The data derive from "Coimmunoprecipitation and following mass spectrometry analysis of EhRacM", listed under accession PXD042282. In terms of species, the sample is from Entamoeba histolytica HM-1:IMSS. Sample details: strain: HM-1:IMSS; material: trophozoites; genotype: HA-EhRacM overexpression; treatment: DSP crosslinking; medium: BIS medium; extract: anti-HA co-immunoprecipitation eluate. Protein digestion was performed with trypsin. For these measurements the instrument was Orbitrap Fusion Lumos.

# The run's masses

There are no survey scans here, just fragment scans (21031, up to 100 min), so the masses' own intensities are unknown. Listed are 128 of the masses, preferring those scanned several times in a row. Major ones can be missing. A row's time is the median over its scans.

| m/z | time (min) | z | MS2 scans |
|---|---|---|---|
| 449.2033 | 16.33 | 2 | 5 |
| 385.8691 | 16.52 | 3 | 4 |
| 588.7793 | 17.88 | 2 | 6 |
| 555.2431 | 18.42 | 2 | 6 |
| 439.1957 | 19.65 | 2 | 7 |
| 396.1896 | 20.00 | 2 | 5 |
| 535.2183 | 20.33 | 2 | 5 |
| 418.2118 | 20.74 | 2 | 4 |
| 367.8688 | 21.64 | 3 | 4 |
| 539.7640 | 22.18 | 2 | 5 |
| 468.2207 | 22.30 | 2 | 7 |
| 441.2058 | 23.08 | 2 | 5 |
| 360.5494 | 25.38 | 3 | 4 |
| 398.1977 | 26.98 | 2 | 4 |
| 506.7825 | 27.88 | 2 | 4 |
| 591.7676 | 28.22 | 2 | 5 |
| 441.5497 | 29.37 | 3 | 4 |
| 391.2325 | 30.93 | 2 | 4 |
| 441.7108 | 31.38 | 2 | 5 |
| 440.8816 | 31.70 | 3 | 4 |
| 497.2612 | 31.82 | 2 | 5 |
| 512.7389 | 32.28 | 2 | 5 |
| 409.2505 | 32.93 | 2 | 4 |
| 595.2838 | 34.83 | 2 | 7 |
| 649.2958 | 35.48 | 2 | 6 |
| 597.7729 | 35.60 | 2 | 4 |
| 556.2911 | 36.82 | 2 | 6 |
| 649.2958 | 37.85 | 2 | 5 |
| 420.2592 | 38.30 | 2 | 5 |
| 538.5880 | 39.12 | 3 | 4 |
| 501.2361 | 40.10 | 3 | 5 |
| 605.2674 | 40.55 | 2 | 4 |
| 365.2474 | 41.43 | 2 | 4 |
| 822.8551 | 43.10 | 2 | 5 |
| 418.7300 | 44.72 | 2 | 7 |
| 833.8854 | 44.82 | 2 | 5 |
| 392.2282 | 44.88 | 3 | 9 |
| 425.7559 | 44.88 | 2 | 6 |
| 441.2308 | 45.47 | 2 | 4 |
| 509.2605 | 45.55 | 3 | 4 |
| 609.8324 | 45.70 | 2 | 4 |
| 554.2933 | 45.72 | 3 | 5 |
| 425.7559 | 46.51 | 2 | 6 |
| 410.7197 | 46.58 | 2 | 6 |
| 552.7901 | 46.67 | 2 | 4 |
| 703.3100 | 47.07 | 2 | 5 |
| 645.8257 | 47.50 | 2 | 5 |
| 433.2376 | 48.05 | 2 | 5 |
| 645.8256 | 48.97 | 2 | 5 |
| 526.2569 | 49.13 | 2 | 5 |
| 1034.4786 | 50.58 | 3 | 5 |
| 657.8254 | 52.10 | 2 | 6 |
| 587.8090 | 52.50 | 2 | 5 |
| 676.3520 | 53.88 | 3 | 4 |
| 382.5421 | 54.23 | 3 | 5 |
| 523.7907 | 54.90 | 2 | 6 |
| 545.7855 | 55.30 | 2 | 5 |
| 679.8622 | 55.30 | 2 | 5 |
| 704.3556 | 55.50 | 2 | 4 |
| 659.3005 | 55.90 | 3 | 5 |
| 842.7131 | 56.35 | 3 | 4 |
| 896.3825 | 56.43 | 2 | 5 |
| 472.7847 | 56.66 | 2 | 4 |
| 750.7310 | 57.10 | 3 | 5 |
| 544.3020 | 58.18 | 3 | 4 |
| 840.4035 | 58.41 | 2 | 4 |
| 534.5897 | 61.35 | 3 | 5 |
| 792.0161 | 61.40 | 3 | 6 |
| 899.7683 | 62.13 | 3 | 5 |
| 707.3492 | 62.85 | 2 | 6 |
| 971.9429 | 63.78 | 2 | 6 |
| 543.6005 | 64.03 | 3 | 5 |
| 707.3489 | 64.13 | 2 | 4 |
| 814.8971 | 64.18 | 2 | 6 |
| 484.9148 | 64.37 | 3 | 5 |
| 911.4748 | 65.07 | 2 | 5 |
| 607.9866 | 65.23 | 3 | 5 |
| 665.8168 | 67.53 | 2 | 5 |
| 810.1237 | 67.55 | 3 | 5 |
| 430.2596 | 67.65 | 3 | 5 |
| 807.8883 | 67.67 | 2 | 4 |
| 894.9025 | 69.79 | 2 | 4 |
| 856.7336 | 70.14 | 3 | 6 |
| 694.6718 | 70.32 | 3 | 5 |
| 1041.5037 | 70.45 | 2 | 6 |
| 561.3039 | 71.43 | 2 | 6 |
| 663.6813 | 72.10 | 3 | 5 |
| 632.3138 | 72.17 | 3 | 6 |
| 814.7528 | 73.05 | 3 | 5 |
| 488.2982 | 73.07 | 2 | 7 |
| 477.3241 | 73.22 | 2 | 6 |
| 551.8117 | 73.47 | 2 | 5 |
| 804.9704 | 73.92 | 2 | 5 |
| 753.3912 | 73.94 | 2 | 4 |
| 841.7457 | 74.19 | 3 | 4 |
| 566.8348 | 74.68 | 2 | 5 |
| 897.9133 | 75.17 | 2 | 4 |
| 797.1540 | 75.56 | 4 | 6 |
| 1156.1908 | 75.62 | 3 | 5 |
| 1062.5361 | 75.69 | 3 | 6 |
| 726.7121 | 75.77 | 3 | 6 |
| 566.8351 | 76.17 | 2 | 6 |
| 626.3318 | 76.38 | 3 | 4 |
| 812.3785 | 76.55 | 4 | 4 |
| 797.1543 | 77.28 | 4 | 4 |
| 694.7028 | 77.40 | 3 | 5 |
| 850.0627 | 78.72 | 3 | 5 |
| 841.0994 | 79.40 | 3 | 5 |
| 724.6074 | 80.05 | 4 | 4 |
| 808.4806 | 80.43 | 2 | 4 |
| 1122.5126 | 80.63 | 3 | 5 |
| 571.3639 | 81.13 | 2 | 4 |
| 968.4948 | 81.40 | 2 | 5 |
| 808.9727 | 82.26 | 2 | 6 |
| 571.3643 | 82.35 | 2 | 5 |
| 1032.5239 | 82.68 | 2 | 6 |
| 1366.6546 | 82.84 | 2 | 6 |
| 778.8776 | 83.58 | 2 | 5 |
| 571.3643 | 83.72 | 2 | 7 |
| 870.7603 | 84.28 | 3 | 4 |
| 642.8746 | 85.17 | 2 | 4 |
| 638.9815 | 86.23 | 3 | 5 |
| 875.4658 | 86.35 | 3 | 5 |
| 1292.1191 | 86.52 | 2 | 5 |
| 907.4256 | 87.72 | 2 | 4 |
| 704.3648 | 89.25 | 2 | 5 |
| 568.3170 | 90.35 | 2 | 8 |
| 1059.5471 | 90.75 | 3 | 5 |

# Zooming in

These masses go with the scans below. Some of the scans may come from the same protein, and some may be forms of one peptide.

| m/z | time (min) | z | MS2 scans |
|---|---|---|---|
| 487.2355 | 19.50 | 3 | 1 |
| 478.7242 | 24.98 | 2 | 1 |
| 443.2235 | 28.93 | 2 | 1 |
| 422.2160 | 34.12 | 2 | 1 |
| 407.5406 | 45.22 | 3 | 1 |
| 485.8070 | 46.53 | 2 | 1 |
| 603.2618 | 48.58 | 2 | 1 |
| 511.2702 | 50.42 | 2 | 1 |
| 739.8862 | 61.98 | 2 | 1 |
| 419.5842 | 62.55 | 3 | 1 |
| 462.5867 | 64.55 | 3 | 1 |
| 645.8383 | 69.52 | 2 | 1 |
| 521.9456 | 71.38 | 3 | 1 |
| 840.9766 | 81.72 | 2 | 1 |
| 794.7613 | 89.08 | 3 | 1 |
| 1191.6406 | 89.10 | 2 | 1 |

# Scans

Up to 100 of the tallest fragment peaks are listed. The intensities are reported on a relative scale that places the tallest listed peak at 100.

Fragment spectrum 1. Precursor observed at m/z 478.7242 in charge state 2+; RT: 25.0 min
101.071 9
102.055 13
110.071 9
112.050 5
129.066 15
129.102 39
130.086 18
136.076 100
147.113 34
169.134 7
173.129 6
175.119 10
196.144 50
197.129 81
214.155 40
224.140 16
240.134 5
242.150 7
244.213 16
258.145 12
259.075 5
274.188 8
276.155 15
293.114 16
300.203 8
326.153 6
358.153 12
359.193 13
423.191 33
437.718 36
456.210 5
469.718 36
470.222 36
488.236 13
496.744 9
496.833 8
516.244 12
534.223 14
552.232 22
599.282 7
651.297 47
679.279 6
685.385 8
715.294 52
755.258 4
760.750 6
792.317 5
Candidate sequences:
1. QIYEM[+15.9949]EK - 99%
Protein: Uncharacterized protein (EHI_020080, C4MAN1)
Assigned peaks: a1 at 101.071 | immonium E at 102.055 | y1-H2O at 129.102 | y1-NH3 at 130.086 | immonium Y at 136.076 | y1 at 147.113 | a2 at 214.155 | b2-H2O at 224.140 | b2 at 242.150 | y2-H2O at 258.145 | y2 at 276.155 | YE internal at 293.114 | y5-CH4SO++ at 326.153 | y5++ at 358.153 | y3-CH4SO at 359.193 | y3 at 423.191 | precursor-H2O++ at 469.718 | precursor-H2O++ iso1 at 470.222 | y4-CH4SO at 488.236 | b4-H2O at 516.244 | y4-H2O at 534.223 | y4 at 552.232 | y5-CH4SO at 651.297 | y5 at 715.294 | b6-H2O at 792.317

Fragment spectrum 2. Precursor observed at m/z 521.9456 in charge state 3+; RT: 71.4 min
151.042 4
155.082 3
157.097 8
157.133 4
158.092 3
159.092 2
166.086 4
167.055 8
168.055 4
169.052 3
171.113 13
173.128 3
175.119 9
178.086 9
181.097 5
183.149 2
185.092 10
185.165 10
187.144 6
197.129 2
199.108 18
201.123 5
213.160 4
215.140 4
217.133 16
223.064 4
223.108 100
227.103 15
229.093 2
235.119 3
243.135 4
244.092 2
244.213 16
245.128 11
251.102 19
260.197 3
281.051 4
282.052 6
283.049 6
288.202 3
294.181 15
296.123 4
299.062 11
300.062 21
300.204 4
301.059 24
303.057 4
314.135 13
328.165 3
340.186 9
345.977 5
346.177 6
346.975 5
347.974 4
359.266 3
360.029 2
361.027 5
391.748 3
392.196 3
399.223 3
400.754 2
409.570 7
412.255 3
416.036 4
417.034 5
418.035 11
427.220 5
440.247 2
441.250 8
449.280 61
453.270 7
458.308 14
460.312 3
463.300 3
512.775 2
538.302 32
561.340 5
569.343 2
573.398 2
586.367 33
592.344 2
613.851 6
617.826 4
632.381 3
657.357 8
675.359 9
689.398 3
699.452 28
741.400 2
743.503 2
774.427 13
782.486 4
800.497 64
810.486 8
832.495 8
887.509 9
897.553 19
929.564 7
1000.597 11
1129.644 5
Candidate sequences:
1. SYSPELIVHPFFK - 99%
Protein: ATP-dependent (S)-NAD(P)H-hydrate dehydratase (EHI_194450, C4LZV8)
Assigned peaks: a2 at 223.108 | b2 at 251.102 | y2 at 294.181 | SPE-H2O internal at 296.123 | SPE internal at 314.135 | PEL internal at 340.186 | PFF internal at 392.196 | y10+++ at 409.570 | SPEL internal at 427.220 | y3 at 441.250 | PELI internal at 453.270 | LIVH internal at 463.300 | y4 at 538.302 | y10++ at 613.851 | y5 at 675.359 | PELIVH internal at 689.398 | y6 at 774.427 | y7 at 887.509 | y8 at 1000.597 | y9 at 1129.644
Another precursor seems to contribute: FPTIQGLIR [z=2] - y1 at 175.119 | b2 at 245.128 | y2 at 288.202 | b3 at 346.177 | y4 at 458.308 | y5 at 586.367 | y6 at 699.452 | y7 at 800.497 | y8 at 897.553

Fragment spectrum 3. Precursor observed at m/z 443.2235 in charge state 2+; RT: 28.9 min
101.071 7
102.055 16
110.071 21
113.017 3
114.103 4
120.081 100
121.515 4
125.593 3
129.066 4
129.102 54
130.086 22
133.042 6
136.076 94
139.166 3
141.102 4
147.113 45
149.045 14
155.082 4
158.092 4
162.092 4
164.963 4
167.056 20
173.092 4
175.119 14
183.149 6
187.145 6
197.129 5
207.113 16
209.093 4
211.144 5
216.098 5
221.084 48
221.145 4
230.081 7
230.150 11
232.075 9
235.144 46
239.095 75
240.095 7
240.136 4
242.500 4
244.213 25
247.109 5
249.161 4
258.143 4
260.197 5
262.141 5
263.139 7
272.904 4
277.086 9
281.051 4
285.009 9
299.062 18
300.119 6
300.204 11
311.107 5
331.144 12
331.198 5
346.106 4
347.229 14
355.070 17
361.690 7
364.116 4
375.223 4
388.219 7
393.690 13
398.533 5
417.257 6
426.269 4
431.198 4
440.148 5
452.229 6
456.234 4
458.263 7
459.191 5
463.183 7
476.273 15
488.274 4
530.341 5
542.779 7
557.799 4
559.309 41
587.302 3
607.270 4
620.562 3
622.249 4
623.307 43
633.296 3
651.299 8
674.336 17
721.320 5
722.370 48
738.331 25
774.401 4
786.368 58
Candidate sequences:
1. VYM[+15.9949]ESIK - 99%
Protein: Uncharacterized protein (EHI_020080, C4MAN1)
Assigned peaks: immonium E at 102.055 | y1-H2O at 129.102 | y1-NH3 at 130.086 | immonium Y at 136.076 | y1 at 147.113 | a2 at 235.144 | y2 at 260.197 | b2 at 263.139 | M[+15.9949]ES-H2O internal at 346.106 | y3 at 347.229 | y6-CH4SO++ at 361.690 | M[+15.9949]ES internal at 364.116 | y6++ at 393.690 | YM[+15.9949]E internal at 440.148 | y4-H2O at 458.263 | y4 at 476.273 | y5-CH4SO at 559.309 | y5 at 623.307 | b6-H2O at 721.320 | y6-CH4SO at 722.370 | y6 at 786.368

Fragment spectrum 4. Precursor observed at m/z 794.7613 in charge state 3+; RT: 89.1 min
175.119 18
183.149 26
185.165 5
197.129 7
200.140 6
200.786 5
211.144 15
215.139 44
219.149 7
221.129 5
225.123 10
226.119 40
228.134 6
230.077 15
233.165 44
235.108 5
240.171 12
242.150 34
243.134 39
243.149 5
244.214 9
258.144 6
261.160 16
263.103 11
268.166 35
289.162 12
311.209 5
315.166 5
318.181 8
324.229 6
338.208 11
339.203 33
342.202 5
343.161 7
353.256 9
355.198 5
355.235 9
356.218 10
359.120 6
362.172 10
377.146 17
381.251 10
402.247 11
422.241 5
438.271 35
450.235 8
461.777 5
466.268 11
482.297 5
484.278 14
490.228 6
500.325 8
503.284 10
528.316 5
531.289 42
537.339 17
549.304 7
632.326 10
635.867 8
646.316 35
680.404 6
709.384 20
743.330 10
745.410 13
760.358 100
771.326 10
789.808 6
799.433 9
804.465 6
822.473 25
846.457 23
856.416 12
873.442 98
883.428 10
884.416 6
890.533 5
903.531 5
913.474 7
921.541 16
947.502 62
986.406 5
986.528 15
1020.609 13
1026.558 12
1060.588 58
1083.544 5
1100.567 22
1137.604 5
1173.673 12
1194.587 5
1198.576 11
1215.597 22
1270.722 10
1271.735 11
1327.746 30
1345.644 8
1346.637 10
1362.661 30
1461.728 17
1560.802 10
Candidate sequences:
1. EIIQPQIVVFDNLLNDEINR - 99%
Protein: Uncharacterized protein (EHI_152070, C4LSP6)
Assigned peaks: y1 at 175.119 | NL-CO internal at 200.140 | a2 at 215.139 | b2-H2O at 225.123 | QP internal at 226.119 | NL internal at 228.134 | DN internal at 230.077 | FD-CO internal at 235.108 | IQ internal at 242.150 | b2 at 243.134 | FD internal at 263.103 | y2 at 289.162 | b3-H2O at 338.208 | IQP internal at 339.203 | DNL internal at 343.161 | IIQ internal at 355.235 | b3 at 356.218 | NDE internal at 359.120 | VFD internal at 362.172 | FDN internal at 377.146 | y3 at 402.247 | PQIV internal at 438.271 | b4-H2O at 466.268 | b4 at 484.278 | FDNL internal at 490.228 | y4 at 531.289 | PQIVV internal at 537.339 | y5 at 646.316 | b6 at 709.384 | y6-NH3 at 743.330 | y6 at 760.358 | b7-H2O at 804.465 | b7 at 822.473 | y7-NH3 at 856.416 | y7 at 873.442 | b8-H2O at 903.531 | b8 at 921.541 | y8 at 986.528 | b9 at 1020.609 | y9-NH3 at 1083.544 | y9 at 1100.567 | y10-NH3 at 1198.576 | y10 at 1215.597 | y11-NH3 at 1345.644 | y11-NH3 iso1 at 1346.637 | y11 at 1362.661 | y12 at 1461.728 | y13 at 1560.802
Another precursor seems to contribute: FLGPIITTLENLEK [z=2] - b2 at 261.160 | b3 at 318.181 | y4 at 503.284 | b5 at 528.316 | y5 at 632.326 | y6 at 745.410 | y7 at 846.457 | y8 at 947.502 | y9 at 1060.588 | y10 at 1173.673 | y11 at 1270.722 | y12 at 1327.746

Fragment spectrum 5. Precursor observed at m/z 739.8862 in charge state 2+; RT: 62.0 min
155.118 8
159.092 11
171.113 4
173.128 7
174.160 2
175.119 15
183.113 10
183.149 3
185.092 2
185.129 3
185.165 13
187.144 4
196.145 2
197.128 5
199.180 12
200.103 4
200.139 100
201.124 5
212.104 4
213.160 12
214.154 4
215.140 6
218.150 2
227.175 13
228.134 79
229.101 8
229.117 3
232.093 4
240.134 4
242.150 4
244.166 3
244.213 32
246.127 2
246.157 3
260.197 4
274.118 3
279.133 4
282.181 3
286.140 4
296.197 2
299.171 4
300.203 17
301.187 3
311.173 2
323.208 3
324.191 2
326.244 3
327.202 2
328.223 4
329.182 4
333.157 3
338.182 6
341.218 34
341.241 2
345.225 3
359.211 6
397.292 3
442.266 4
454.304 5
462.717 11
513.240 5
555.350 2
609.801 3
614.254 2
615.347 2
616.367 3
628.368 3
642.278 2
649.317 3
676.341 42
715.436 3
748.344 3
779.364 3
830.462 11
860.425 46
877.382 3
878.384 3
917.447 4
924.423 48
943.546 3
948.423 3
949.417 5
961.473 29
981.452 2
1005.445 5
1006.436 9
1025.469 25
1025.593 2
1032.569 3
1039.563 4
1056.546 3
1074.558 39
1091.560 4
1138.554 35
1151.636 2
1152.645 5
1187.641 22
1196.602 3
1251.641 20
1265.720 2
Candidate sequences:
1. NIILTPNVM[+15.9949]EYR - 99%
Protein: ATP-dependent (S)-NAD(P)H-hydrate dehydratase (EHI_194450, C4LZV8)
Assigned peaks: y1 at 175.119 | LT-CO internal at 187.144 | LT-H2O internal at 197.128 | II-CO internal at 199.180 | a2 at 200.139 | PN internal at 212.104 | LT internal at 215.140 | II internal at 227.175 | b2 at 228.134 | PNV internal at 311.173 | b3-H2O at 323.208 | b3-NH3 at 324.191 | ILT internal at 328.223 | y2 at 338.182 | b3 at 341.218 | b4 at 454.304 | y7++ at 462.717 | y8++ at 513.240 | b5 at 555.350 | y4 at 614.254 | y7-CH4SO at 860.425 | y7 at 924.423 | y8-CH4SO at 961.473 | y8 at 1025.469 | y9-CH4SO at 1074.558 | y9 at 1138.554 | y10-CH4SO at 1187.641 | y10 at 1251.641

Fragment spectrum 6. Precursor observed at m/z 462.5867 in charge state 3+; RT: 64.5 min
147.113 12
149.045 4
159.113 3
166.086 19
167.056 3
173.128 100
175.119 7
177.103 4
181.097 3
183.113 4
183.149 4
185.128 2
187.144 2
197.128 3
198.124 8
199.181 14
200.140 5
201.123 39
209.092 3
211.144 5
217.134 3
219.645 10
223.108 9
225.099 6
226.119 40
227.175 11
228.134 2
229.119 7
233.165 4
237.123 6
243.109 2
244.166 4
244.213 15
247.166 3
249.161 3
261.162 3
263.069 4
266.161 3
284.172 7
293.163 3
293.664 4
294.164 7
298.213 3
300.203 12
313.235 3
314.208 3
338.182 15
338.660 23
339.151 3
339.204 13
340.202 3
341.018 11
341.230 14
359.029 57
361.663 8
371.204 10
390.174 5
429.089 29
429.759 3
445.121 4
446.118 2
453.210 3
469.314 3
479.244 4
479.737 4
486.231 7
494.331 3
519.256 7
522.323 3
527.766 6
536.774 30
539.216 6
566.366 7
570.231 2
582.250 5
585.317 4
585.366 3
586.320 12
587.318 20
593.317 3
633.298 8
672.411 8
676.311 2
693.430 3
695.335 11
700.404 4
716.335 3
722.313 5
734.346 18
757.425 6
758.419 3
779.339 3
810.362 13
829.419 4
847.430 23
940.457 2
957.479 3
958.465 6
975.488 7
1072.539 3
Candidate sequences:
1. SIIPQLTFDSHK - 99%
Protein: ATP-dependent (S)-NAD(P)H-hydrate dehydratase (EHI_194450, C4LZV8)
Assigned peaks: y1 at 147.113 | a2 at 173.128 | y3-H2O++ at 177.103 | b2-H2O at 183.113 | b2 at 201.123 | y2-H2O at 266.161 | y2 at 284.172 | b3 at 314.208 | IPQ internal at 339.204 | y3 at 371.204 | y8-H2O++ at 479.244 | y8-NH3++ at 479.737 | y4 at 486.231 | y9-H2O++ at 527.766 | y9++ at 536.774 | PQLTF internal at 587.318 | y10++ at 593.317 | y5 at 633.298 | y6-H2O at 716.335 | y6 at 734.346 | y7-H2O at 829.419 | y7 at 847.430 | y8-H2O at 957.479 | y8-NH3 at 958.465 | y8 at 975.488 | y9 at 1072.539

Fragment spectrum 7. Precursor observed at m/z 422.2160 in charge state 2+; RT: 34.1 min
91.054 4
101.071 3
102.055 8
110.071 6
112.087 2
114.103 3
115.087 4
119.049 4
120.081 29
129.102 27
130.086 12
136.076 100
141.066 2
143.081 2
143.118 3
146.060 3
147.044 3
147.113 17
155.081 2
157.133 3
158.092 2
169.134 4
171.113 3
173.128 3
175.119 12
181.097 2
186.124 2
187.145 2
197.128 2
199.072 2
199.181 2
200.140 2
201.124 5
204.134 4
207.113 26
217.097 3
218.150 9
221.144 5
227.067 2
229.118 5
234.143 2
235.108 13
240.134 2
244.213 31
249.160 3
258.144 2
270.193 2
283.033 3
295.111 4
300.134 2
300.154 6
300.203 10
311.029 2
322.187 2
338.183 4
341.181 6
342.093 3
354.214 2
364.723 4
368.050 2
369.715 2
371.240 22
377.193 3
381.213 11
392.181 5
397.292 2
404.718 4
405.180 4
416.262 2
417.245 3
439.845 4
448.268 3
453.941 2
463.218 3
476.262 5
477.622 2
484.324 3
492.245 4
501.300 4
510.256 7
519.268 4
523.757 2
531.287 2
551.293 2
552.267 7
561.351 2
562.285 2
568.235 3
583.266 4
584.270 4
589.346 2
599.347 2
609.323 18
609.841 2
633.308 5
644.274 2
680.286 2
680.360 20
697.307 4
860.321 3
Candidate sequences:
1. YAVEYAK - 99%
Protein: Uncharacterized protein (EHI_020080, C4MAN1)
Assigned peaks: immonium E at 102.055 | y1-H2O at 129.102 | y1-NH3 at 130.086 | immonium Y at 136.076 | AV-CO internal at 143.118 | y1 at 147.113 | AV internal at 171.113 | y2-H2O at 200.140 | y2-NH3 at 201.124 | a2 at 207.113 | b2-H2O at 217.097 | y2 at 218.150 | VE internal at 229.118 | b2 at 235.108 | AVE internal at 300.154 | y3 at 381.213 | VEY internal at 392.181 | b4 at 463.218 | y4-H2O at 492.245 | y4 at 510.256 | y5 at 609.323 | y6 at 680.360

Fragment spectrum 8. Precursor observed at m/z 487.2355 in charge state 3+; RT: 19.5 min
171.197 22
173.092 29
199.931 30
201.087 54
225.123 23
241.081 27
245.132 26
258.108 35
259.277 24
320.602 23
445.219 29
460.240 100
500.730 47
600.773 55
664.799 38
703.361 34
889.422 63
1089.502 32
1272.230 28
Candidate sequences:
1. IQEAEGEDKPSEK - 90%
Protein: Uncharacterized protein (EHI_020080, C4MAN1)
Assigned peaks: y3-H2O++ at 173.092 | EA internal at 201.087 | b2-NH3 at 225.123 | QE internal at 258.108 | y8++ at 445.219 | y4 at 460.240 | b9++ at 500.730 | y11-H2O++ at 600.773 | y12-H2O++ at 664.799 | y6 at 703.361 | y8 at 889.422 | y10 at 1089.502

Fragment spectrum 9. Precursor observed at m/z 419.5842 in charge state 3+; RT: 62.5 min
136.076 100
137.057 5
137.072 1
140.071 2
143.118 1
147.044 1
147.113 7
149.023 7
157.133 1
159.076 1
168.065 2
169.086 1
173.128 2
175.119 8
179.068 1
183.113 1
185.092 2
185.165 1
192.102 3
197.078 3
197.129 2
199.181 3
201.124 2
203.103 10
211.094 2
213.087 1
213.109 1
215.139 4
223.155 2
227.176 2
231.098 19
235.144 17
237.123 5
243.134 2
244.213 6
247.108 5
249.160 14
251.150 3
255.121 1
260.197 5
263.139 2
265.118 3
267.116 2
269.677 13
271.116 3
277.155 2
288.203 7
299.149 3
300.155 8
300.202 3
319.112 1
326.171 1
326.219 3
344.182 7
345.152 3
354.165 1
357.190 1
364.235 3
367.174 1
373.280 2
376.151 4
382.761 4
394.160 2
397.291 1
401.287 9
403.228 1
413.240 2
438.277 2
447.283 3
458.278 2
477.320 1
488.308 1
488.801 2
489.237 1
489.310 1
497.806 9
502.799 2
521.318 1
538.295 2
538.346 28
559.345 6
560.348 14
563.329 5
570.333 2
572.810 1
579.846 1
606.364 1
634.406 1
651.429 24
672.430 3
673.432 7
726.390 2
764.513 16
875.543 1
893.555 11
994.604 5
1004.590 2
Candidate sequences:
1. VYTEIIHIIR - 99%
Protein: Uncharacterized protein (EHI_020080, C4MAN1)
Assigned peaks: immonium Y at 136.076 | y1 at 175.119 | II-CO internal at 199.181 | TE-CO internal at 203.103 | TE-H2O internal at 213.087 | EI-CO internal at 215.139 | IH-CO internal at 223.155 | II internal at 227.176 | TE internal at 231.098 | a2 at 235.144 | YT-CO internal at 237.123 | EI internal at 243.134 | YT-H2O internal at 247.108 | IH internal at 251.150 | b2 at 263.139 | YT internal at 265.118 | y4++ at 269.677 | y2 at 288.203 | TEI-H2O internal at 326.171 | y5++ at 326.219 | TEI internal at 344.182 | IIH internal at 364.235 | YTE-H2O internal at 376.151 | y6++ at 382.761 | YTE internal at 394.160 | y3 at 401.287 | y7-H2O++ at 438.277 | y7++ at 447.283 | IIHI internal at 477.320 | y8-H2O++ at 488.801 | y8++ at 497.806 | y4-NH3 at 521.318 | y4 at 538.346 | y9-H2O++ at 570.333 | y5-NH3 at 634.406 | y5 at 651.429 | y6 at 764.513 | y7-H2O at 875.543 | y7 at 893.555 | y8 at 994.604
Another precursor seems to contribute: YLADLLK [z=2] - y1 at 147.113 | y2 at 260.197 | b2 at 277.155 | y3 at 373.280 | y4 at 488.308 | y5 at 559.345 | y6 at 672.430

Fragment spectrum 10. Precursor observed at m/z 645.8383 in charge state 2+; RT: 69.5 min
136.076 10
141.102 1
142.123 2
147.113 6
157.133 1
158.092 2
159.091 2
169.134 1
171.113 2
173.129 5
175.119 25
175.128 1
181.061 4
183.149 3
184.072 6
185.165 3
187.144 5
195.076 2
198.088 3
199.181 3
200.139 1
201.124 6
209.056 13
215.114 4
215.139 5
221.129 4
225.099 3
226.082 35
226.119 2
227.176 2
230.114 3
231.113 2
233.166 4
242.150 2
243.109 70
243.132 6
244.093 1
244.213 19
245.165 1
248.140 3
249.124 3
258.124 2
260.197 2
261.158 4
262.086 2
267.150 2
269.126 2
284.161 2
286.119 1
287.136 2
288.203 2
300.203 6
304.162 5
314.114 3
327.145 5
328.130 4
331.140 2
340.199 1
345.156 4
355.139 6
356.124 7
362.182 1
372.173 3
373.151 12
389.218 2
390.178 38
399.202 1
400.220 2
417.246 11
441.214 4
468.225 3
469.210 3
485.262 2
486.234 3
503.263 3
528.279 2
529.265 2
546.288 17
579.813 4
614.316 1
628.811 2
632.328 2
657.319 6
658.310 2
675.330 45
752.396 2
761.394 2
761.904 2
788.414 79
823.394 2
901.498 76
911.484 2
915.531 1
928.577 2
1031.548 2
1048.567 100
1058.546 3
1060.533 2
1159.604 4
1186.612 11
Candidate sequences:
1. NQFLIEELER - 99%
Protein: Uncharacterized protein (EHI_152070, C4LSP6)
Assigned peaks: y1-NH3 at 158.092 | y1 at 175.119 | LI-CO internal at 199.181 | a2 at 215.114 | IE-CO internal at 215.139 | b2-H2O at 225.099 | b2-NH3 at 226.082 | LI internal at 227.176 | FL-CO internal at 233.166 | b2 at 243.109 | IE internal at 243.132 | FL internal at 261.158 | y2-NH3 at 287.136 | y2 at 304.162 | a3 at 362.182 | b3-NH3 at 373.151 | QFL internal at 389.218 | b3 at 390.178 | y3-NH3 at 400.220 | y3 at 417.246 | LIEE internal at 485.262 | b4-NH3 at 486.234 | b4 at 503.263 | y4-H2O at 528.279 | y4-NH3 at 529.265 | y4 at 546.288 | y9-H2O++ at 579.813 | y5-H2O at 657.319 | y5-NH3 at 658.310 | y5 at 675.330 | y6 at 788.414 | y7 at 901.498 | y8-NH3 at 1031.548 | y8 at 1048.567 | y9-NH3 at 1159.604

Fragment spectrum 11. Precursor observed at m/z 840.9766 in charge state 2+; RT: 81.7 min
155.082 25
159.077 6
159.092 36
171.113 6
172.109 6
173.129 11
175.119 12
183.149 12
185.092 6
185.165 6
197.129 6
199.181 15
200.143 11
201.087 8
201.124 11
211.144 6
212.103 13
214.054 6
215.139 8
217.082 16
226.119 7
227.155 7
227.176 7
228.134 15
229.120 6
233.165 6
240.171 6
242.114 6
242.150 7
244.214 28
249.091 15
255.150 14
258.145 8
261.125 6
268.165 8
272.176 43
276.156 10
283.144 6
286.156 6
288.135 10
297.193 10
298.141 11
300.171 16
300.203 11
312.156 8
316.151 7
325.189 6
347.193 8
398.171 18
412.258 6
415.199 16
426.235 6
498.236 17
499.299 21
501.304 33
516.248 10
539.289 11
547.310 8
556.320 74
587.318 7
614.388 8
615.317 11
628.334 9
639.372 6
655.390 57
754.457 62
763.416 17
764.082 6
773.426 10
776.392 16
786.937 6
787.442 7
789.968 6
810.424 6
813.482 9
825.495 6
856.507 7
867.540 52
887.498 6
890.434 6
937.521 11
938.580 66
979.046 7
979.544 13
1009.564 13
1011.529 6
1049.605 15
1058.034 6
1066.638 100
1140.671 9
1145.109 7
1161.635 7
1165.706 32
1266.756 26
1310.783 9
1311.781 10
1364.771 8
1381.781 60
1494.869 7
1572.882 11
Candidate sequences:
1. WLDTVQALVVGPGLGR - 99%
Protein: ATP-dependent (S)-NAD(P)H-hydrate dehydratase (EHI_194450, C4LZV8)
Assigned peaks: GP internal at 155.082 | immonium W at 159.092 | GL internal at 171.113 | TV-CO internal at 173.129 | y1 at 175.119 | TV internal at 201.124 | GPG internal at 212.103 | DT internal at 217.082 | VQ internal at 228.134 | LD internal at 229.120 | PGL internal at 268.165 | a2 at 272.176 | DTV-H2O internal at 298.141 | b2 at 300.171 | DTV internal at 316.151 | GPGL internal at 325.189 | VQAL internal at 412.258 | b3 at 415.199 | b4-H2O at 498.236 | y5 at 499.299 | b4 at 516.248 | y6-NH3 at 539.289 | y6 at 556.320 | a5 at 587.318 | b5 at 615.317 | y7 at 655.390 | y8 at 754.457 | y9 at 867.540 | y10 at 938.580 | y11-NH3 at 1049.605 | y11 at 1066.638 | y12 at 1165.706 | y13 at 1266.756 | y14 at 1381.781 | y15 at 1494.869

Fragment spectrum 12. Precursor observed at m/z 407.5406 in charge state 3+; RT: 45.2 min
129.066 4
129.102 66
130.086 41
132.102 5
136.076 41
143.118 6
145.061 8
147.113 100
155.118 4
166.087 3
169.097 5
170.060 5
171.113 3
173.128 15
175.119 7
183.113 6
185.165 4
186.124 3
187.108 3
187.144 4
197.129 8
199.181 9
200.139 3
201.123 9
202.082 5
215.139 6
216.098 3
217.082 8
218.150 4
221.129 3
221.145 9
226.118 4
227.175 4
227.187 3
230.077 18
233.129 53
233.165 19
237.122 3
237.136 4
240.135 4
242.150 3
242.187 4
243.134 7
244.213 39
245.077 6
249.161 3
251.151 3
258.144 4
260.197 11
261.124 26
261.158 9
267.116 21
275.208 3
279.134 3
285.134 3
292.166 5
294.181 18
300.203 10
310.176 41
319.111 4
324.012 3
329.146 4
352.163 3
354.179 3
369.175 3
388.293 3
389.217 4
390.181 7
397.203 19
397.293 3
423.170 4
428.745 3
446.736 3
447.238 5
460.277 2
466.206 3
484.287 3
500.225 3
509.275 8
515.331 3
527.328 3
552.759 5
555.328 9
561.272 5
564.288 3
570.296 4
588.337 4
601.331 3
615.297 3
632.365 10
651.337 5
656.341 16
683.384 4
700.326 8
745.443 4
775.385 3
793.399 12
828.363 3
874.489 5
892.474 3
Candidate sequences:
1. VNDVHFTNFK - 99%
Protein: Uncharacterized protein (EHI_152070, C4LSP6)
Assigned peaks: y1-H2O at 129.102 | y1-NH3 at 130.086 | y1 at 147.113 | a2 at 186.124 | y2 at 294.181 | b3 at 329.146 | DVH internal at 352.163 | y6++ at 397.203 | y7++ at 446.736 | NDVH internal at 466.206 | HFTN internal at 500.225 | y4 at 509.275 | y9-NH3++ at 552.759 | y9++ at 561.272 | y5 at 656.341 | y6-H2O at 775.385 | y6 at 793.399 | y7 at 892.474
Another precursor seems to contribute: SGSLELDELKK [z=3] - b2 at 145.061 | y2 at 275.208 | y3 at 388.293 | y5 at 632.365 | y6 at 745.443 | y7 at 874.489

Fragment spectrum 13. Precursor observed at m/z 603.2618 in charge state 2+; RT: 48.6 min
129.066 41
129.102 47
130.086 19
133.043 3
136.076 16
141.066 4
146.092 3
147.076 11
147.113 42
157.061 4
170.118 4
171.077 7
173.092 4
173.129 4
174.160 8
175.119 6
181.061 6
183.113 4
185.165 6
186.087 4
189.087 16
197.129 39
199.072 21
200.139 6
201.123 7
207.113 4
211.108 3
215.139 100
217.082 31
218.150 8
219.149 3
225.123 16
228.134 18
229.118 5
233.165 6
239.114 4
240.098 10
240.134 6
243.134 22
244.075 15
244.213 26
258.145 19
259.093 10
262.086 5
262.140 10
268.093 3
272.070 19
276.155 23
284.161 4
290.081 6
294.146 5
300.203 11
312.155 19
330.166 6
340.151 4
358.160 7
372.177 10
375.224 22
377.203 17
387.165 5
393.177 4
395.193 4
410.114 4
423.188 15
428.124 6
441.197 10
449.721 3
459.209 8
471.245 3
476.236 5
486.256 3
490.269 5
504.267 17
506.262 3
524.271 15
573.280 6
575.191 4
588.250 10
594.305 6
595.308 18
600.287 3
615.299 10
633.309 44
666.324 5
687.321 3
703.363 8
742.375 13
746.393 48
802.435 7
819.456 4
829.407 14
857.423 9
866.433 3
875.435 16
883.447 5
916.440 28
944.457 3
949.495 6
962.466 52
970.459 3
Candidate sequences:
1. EC[+57.0215]SSFAFTEK - 99%
Protein: ATP-dependent (S)-NAD(P)H-hydrate dehydratase (EHI_194450, C4LZV8)
Assigned peaks: y1-H2O at 129.102 | y1-NH3 at 130.086 | immonium C(cam) at 133.043 | y1 at 147.113 | y2-H2O at 258.145 | a2 at 262.086 | b2-H2O at 272.070 | y2 at 276.155 | b2 at 290.081 | y3 at 377.203 | y8-H2O++ at 449.721 | y4-H2O at 506.262 | y4 at 524.271 | y5 at 595.308 | y6 at 742.375 | y7 at 829.407 | y8 at 916.440
Another precursor seems to contribute: ELSEIEEVEK [z=2] - b2 at 243.134 | b3 at 330.166 | y3 at 375.224 | b4 at 459.209 | y4 at 504.267 | y5 at 633.309 | y6 at 746.393 | y7 at 875.435 | y8 at 962.466

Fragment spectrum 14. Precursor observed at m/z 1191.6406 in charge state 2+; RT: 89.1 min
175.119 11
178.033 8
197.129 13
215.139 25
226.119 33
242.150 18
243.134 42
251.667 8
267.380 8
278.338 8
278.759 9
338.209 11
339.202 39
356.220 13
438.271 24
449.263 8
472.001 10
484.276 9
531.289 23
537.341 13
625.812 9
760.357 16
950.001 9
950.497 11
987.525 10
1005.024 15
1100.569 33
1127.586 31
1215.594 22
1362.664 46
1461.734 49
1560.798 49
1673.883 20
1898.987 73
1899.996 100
The same neutral mass as scan 4, at another charge and at about the same time. Recurring here: that scan's y1, y4, y6, y9, y10, y11, y12 and y13.
Candidate sequences:
1. EIIQPQIVVFDNLLNDEINR - 99%
Protein: Uncharacterized protein (EHI_152070, C4LSP6)
Assigned peaks: y1 at 175.119 | a2 at 215.139 | QP internal at 226.119 | IQ internal at 242.150 | b2 at 243.134 | b3-H2O at 338.209 | IQP internal at 339.202 | b3 at 356.220 | PQIV internal at 438.271 | b4 at 484.276 | y4 at 531.289 | PQIVV internal at 537.341 | y6 at 760.357 | y16++ at 950.001 | y16++ iso1 at 950.497 | y17-H2O++ at 1005.024 | y9 at 1100.569 | y10 at 1215.594 | y11 at 1362.664 | y12 at 1461.734 | y13 at 1560.798 | y14 at 1673.883 | y16 at 1898.987 | y16 iso1 at 1899.996

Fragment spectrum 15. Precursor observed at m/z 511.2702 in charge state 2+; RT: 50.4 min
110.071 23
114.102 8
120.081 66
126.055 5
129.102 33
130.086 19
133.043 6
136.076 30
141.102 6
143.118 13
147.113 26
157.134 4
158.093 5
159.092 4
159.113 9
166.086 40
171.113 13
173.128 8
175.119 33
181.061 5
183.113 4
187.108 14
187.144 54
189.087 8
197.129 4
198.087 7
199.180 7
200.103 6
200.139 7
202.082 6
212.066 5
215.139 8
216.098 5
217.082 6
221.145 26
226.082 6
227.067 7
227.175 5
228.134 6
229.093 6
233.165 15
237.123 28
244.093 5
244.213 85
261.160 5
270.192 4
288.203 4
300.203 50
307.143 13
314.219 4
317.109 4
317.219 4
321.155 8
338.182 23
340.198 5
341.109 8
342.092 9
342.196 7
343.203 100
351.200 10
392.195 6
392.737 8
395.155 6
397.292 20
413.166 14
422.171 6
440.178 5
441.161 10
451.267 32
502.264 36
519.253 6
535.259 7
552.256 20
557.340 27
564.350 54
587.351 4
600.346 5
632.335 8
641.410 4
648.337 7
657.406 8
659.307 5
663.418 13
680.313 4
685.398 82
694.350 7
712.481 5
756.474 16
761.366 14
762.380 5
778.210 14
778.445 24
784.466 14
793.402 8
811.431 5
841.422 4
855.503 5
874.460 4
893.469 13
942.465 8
Candidate sequences:
1. QDDVLIYR - 99%
Protein: Uncharacterized protein (EHI_152070, C4LSP6)
Assigned peaks: immonium Y at 136.076 | y1-NH3 at 158.093 | y1 at 175.119 | a2 at 216.098 | b2-H2O at 226.082 | b2-NH3 at 227.067 | b2 at 244.093 | y2-NH3 at 321.155 | y2 at 338.182 | b3-H2O at 341.109 | b3-NH3 at 342.092 | b4-H2O at 440.178 | b4-NH3 at 441.161 | y3 at 451.267 | precursor-H2O++ at 502.264 | y4 at 564.350 | y5 at 663.418 | y6 at 778.445 | y7 at 893.469

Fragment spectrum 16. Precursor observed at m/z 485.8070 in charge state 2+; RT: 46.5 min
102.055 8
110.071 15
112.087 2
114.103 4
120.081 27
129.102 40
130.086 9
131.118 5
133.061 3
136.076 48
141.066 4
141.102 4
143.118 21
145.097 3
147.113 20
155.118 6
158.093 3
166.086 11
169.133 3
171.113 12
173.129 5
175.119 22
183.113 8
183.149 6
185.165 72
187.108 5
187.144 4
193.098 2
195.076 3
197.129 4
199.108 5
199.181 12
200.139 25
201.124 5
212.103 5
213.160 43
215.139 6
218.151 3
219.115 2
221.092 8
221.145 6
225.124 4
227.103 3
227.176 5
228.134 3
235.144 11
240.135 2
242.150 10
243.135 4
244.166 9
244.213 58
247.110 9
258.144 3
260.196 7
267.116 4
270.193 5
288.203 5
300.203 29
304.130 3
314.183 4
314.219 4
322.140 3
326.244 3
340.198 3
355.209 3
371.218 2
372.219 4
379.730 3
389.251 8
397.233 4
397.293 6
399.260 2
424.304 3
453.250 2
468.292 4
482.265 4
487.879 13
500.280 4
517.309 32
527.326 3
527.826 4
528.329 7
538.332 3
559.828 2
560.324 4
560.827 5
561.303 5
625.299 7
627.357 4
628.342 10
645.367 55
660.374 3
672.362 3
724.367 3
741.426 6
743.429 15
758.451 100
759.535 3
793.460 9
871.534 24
Candidate sequences:
1. VLLQQTIR - 99%
Protein: Uncharacterized protein (EHI_020080, C4MAN1)
Assigned peaks: immonium R-NH3 at 112.087 | y1-NH3 at 158.093 | y1 at 175.119 | a2 at 185.165 | b2 at 213.160 | y2-H2O at 270.193 | y2 at 288.203 | y5-H2O++ at 314.183 | b3 at 326.244 | y6-NH3++ at 371.218 | y6++ at 379.730 | y3 at 389.251 | y4-NH3 at 500.280 | y4 at 517.309 | y5-H2O at 627.357 | y5-NH3 at 628.342 | y5 at 645.367 | y6-NH3 at 741.426 | y6 at 758.451 | y7 at 871.534

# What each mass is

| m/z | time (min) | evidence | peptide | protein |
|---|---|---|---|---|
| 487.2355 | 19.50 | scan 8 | IQEAEGEDKPSEK | Uncharacterized protein (C4MAN1) |
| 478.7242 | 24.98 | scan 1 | QIYEM[+15.9949]EK | Uncharacterized protein (C4MAN1) |
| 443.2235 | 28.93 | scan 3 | VYM[+15.9949]ESIK | Uncharacterized protein (C4MAN1) |
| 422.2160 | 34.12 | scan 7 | YAVEYAK | Uncharacterized protein (C4MAN1) |
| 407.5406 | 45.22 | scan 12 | VNDVHFTNFK | Uncharacterized protein (C4LSP6) |
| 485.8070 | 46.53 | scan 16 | VLLQQTIR | Uncharacterized protein (C4MAN1) |
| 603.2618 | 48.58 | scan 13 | EC[+57.0215]SSFAFTEK | EHI_194450 |
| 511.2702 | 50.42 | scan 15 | QDDVLIYR | Uncharacterized protein (C4LSP6) |
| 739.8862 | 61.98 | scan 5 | NIILTPNVM[+15.9949]EYR | EHI_194450 |
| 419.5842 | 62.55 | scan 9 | VYTEIIHIIR | Uncharacterized protein (C4MAN1) |
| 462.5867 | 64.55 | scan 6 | SIIPQLTFDSHK | EHI_194450 |
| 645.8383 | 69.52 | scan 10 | NQFLIEELER | Uncharacterized protein (C4LSP6) |
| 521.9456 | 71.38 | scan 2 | SYSPELIVHPFFK | EHI_194450 |
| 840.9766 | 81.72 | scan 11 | WLDTVQALVVGPGLGR | EHI_194450 |
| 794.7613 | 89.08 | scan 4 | EIIQPQIVVFDNLLNDEINR | Uncharacterized protein (C4LSP6) |
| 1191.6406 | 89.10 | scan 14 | EIIQPQIVVFDNLLNDEINR | Uncharacterized protein (C4LSP6) |

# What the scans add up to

- Scans 1, 3, 7, 8, 9 and 16: 6 peptides of Uncharacterized protein (EHI_020080, C4MAN1). These scans cover residues 77-84, 146-152, 154-160, 174-186, 203-212 and 234-240 of its 270 residues.
- Scans 2, 5, 6, 11 and 13: 5 peptides of ATP-dependent (S)-NAD(P)H-hydrate dehydratase (EHI_194450, C4LZV8). These scans cover residues 13-24, 72-84, 95-110, 154-165 and 260-269 of its 300 residues.
- Scans 4, 10, 12, 14 and 15: 4 peptides of Uncharacterized protein (EHI_152070, C4LSP6). These scans cover residues 255-272, 332-341 and 524-543 of its 613 residues.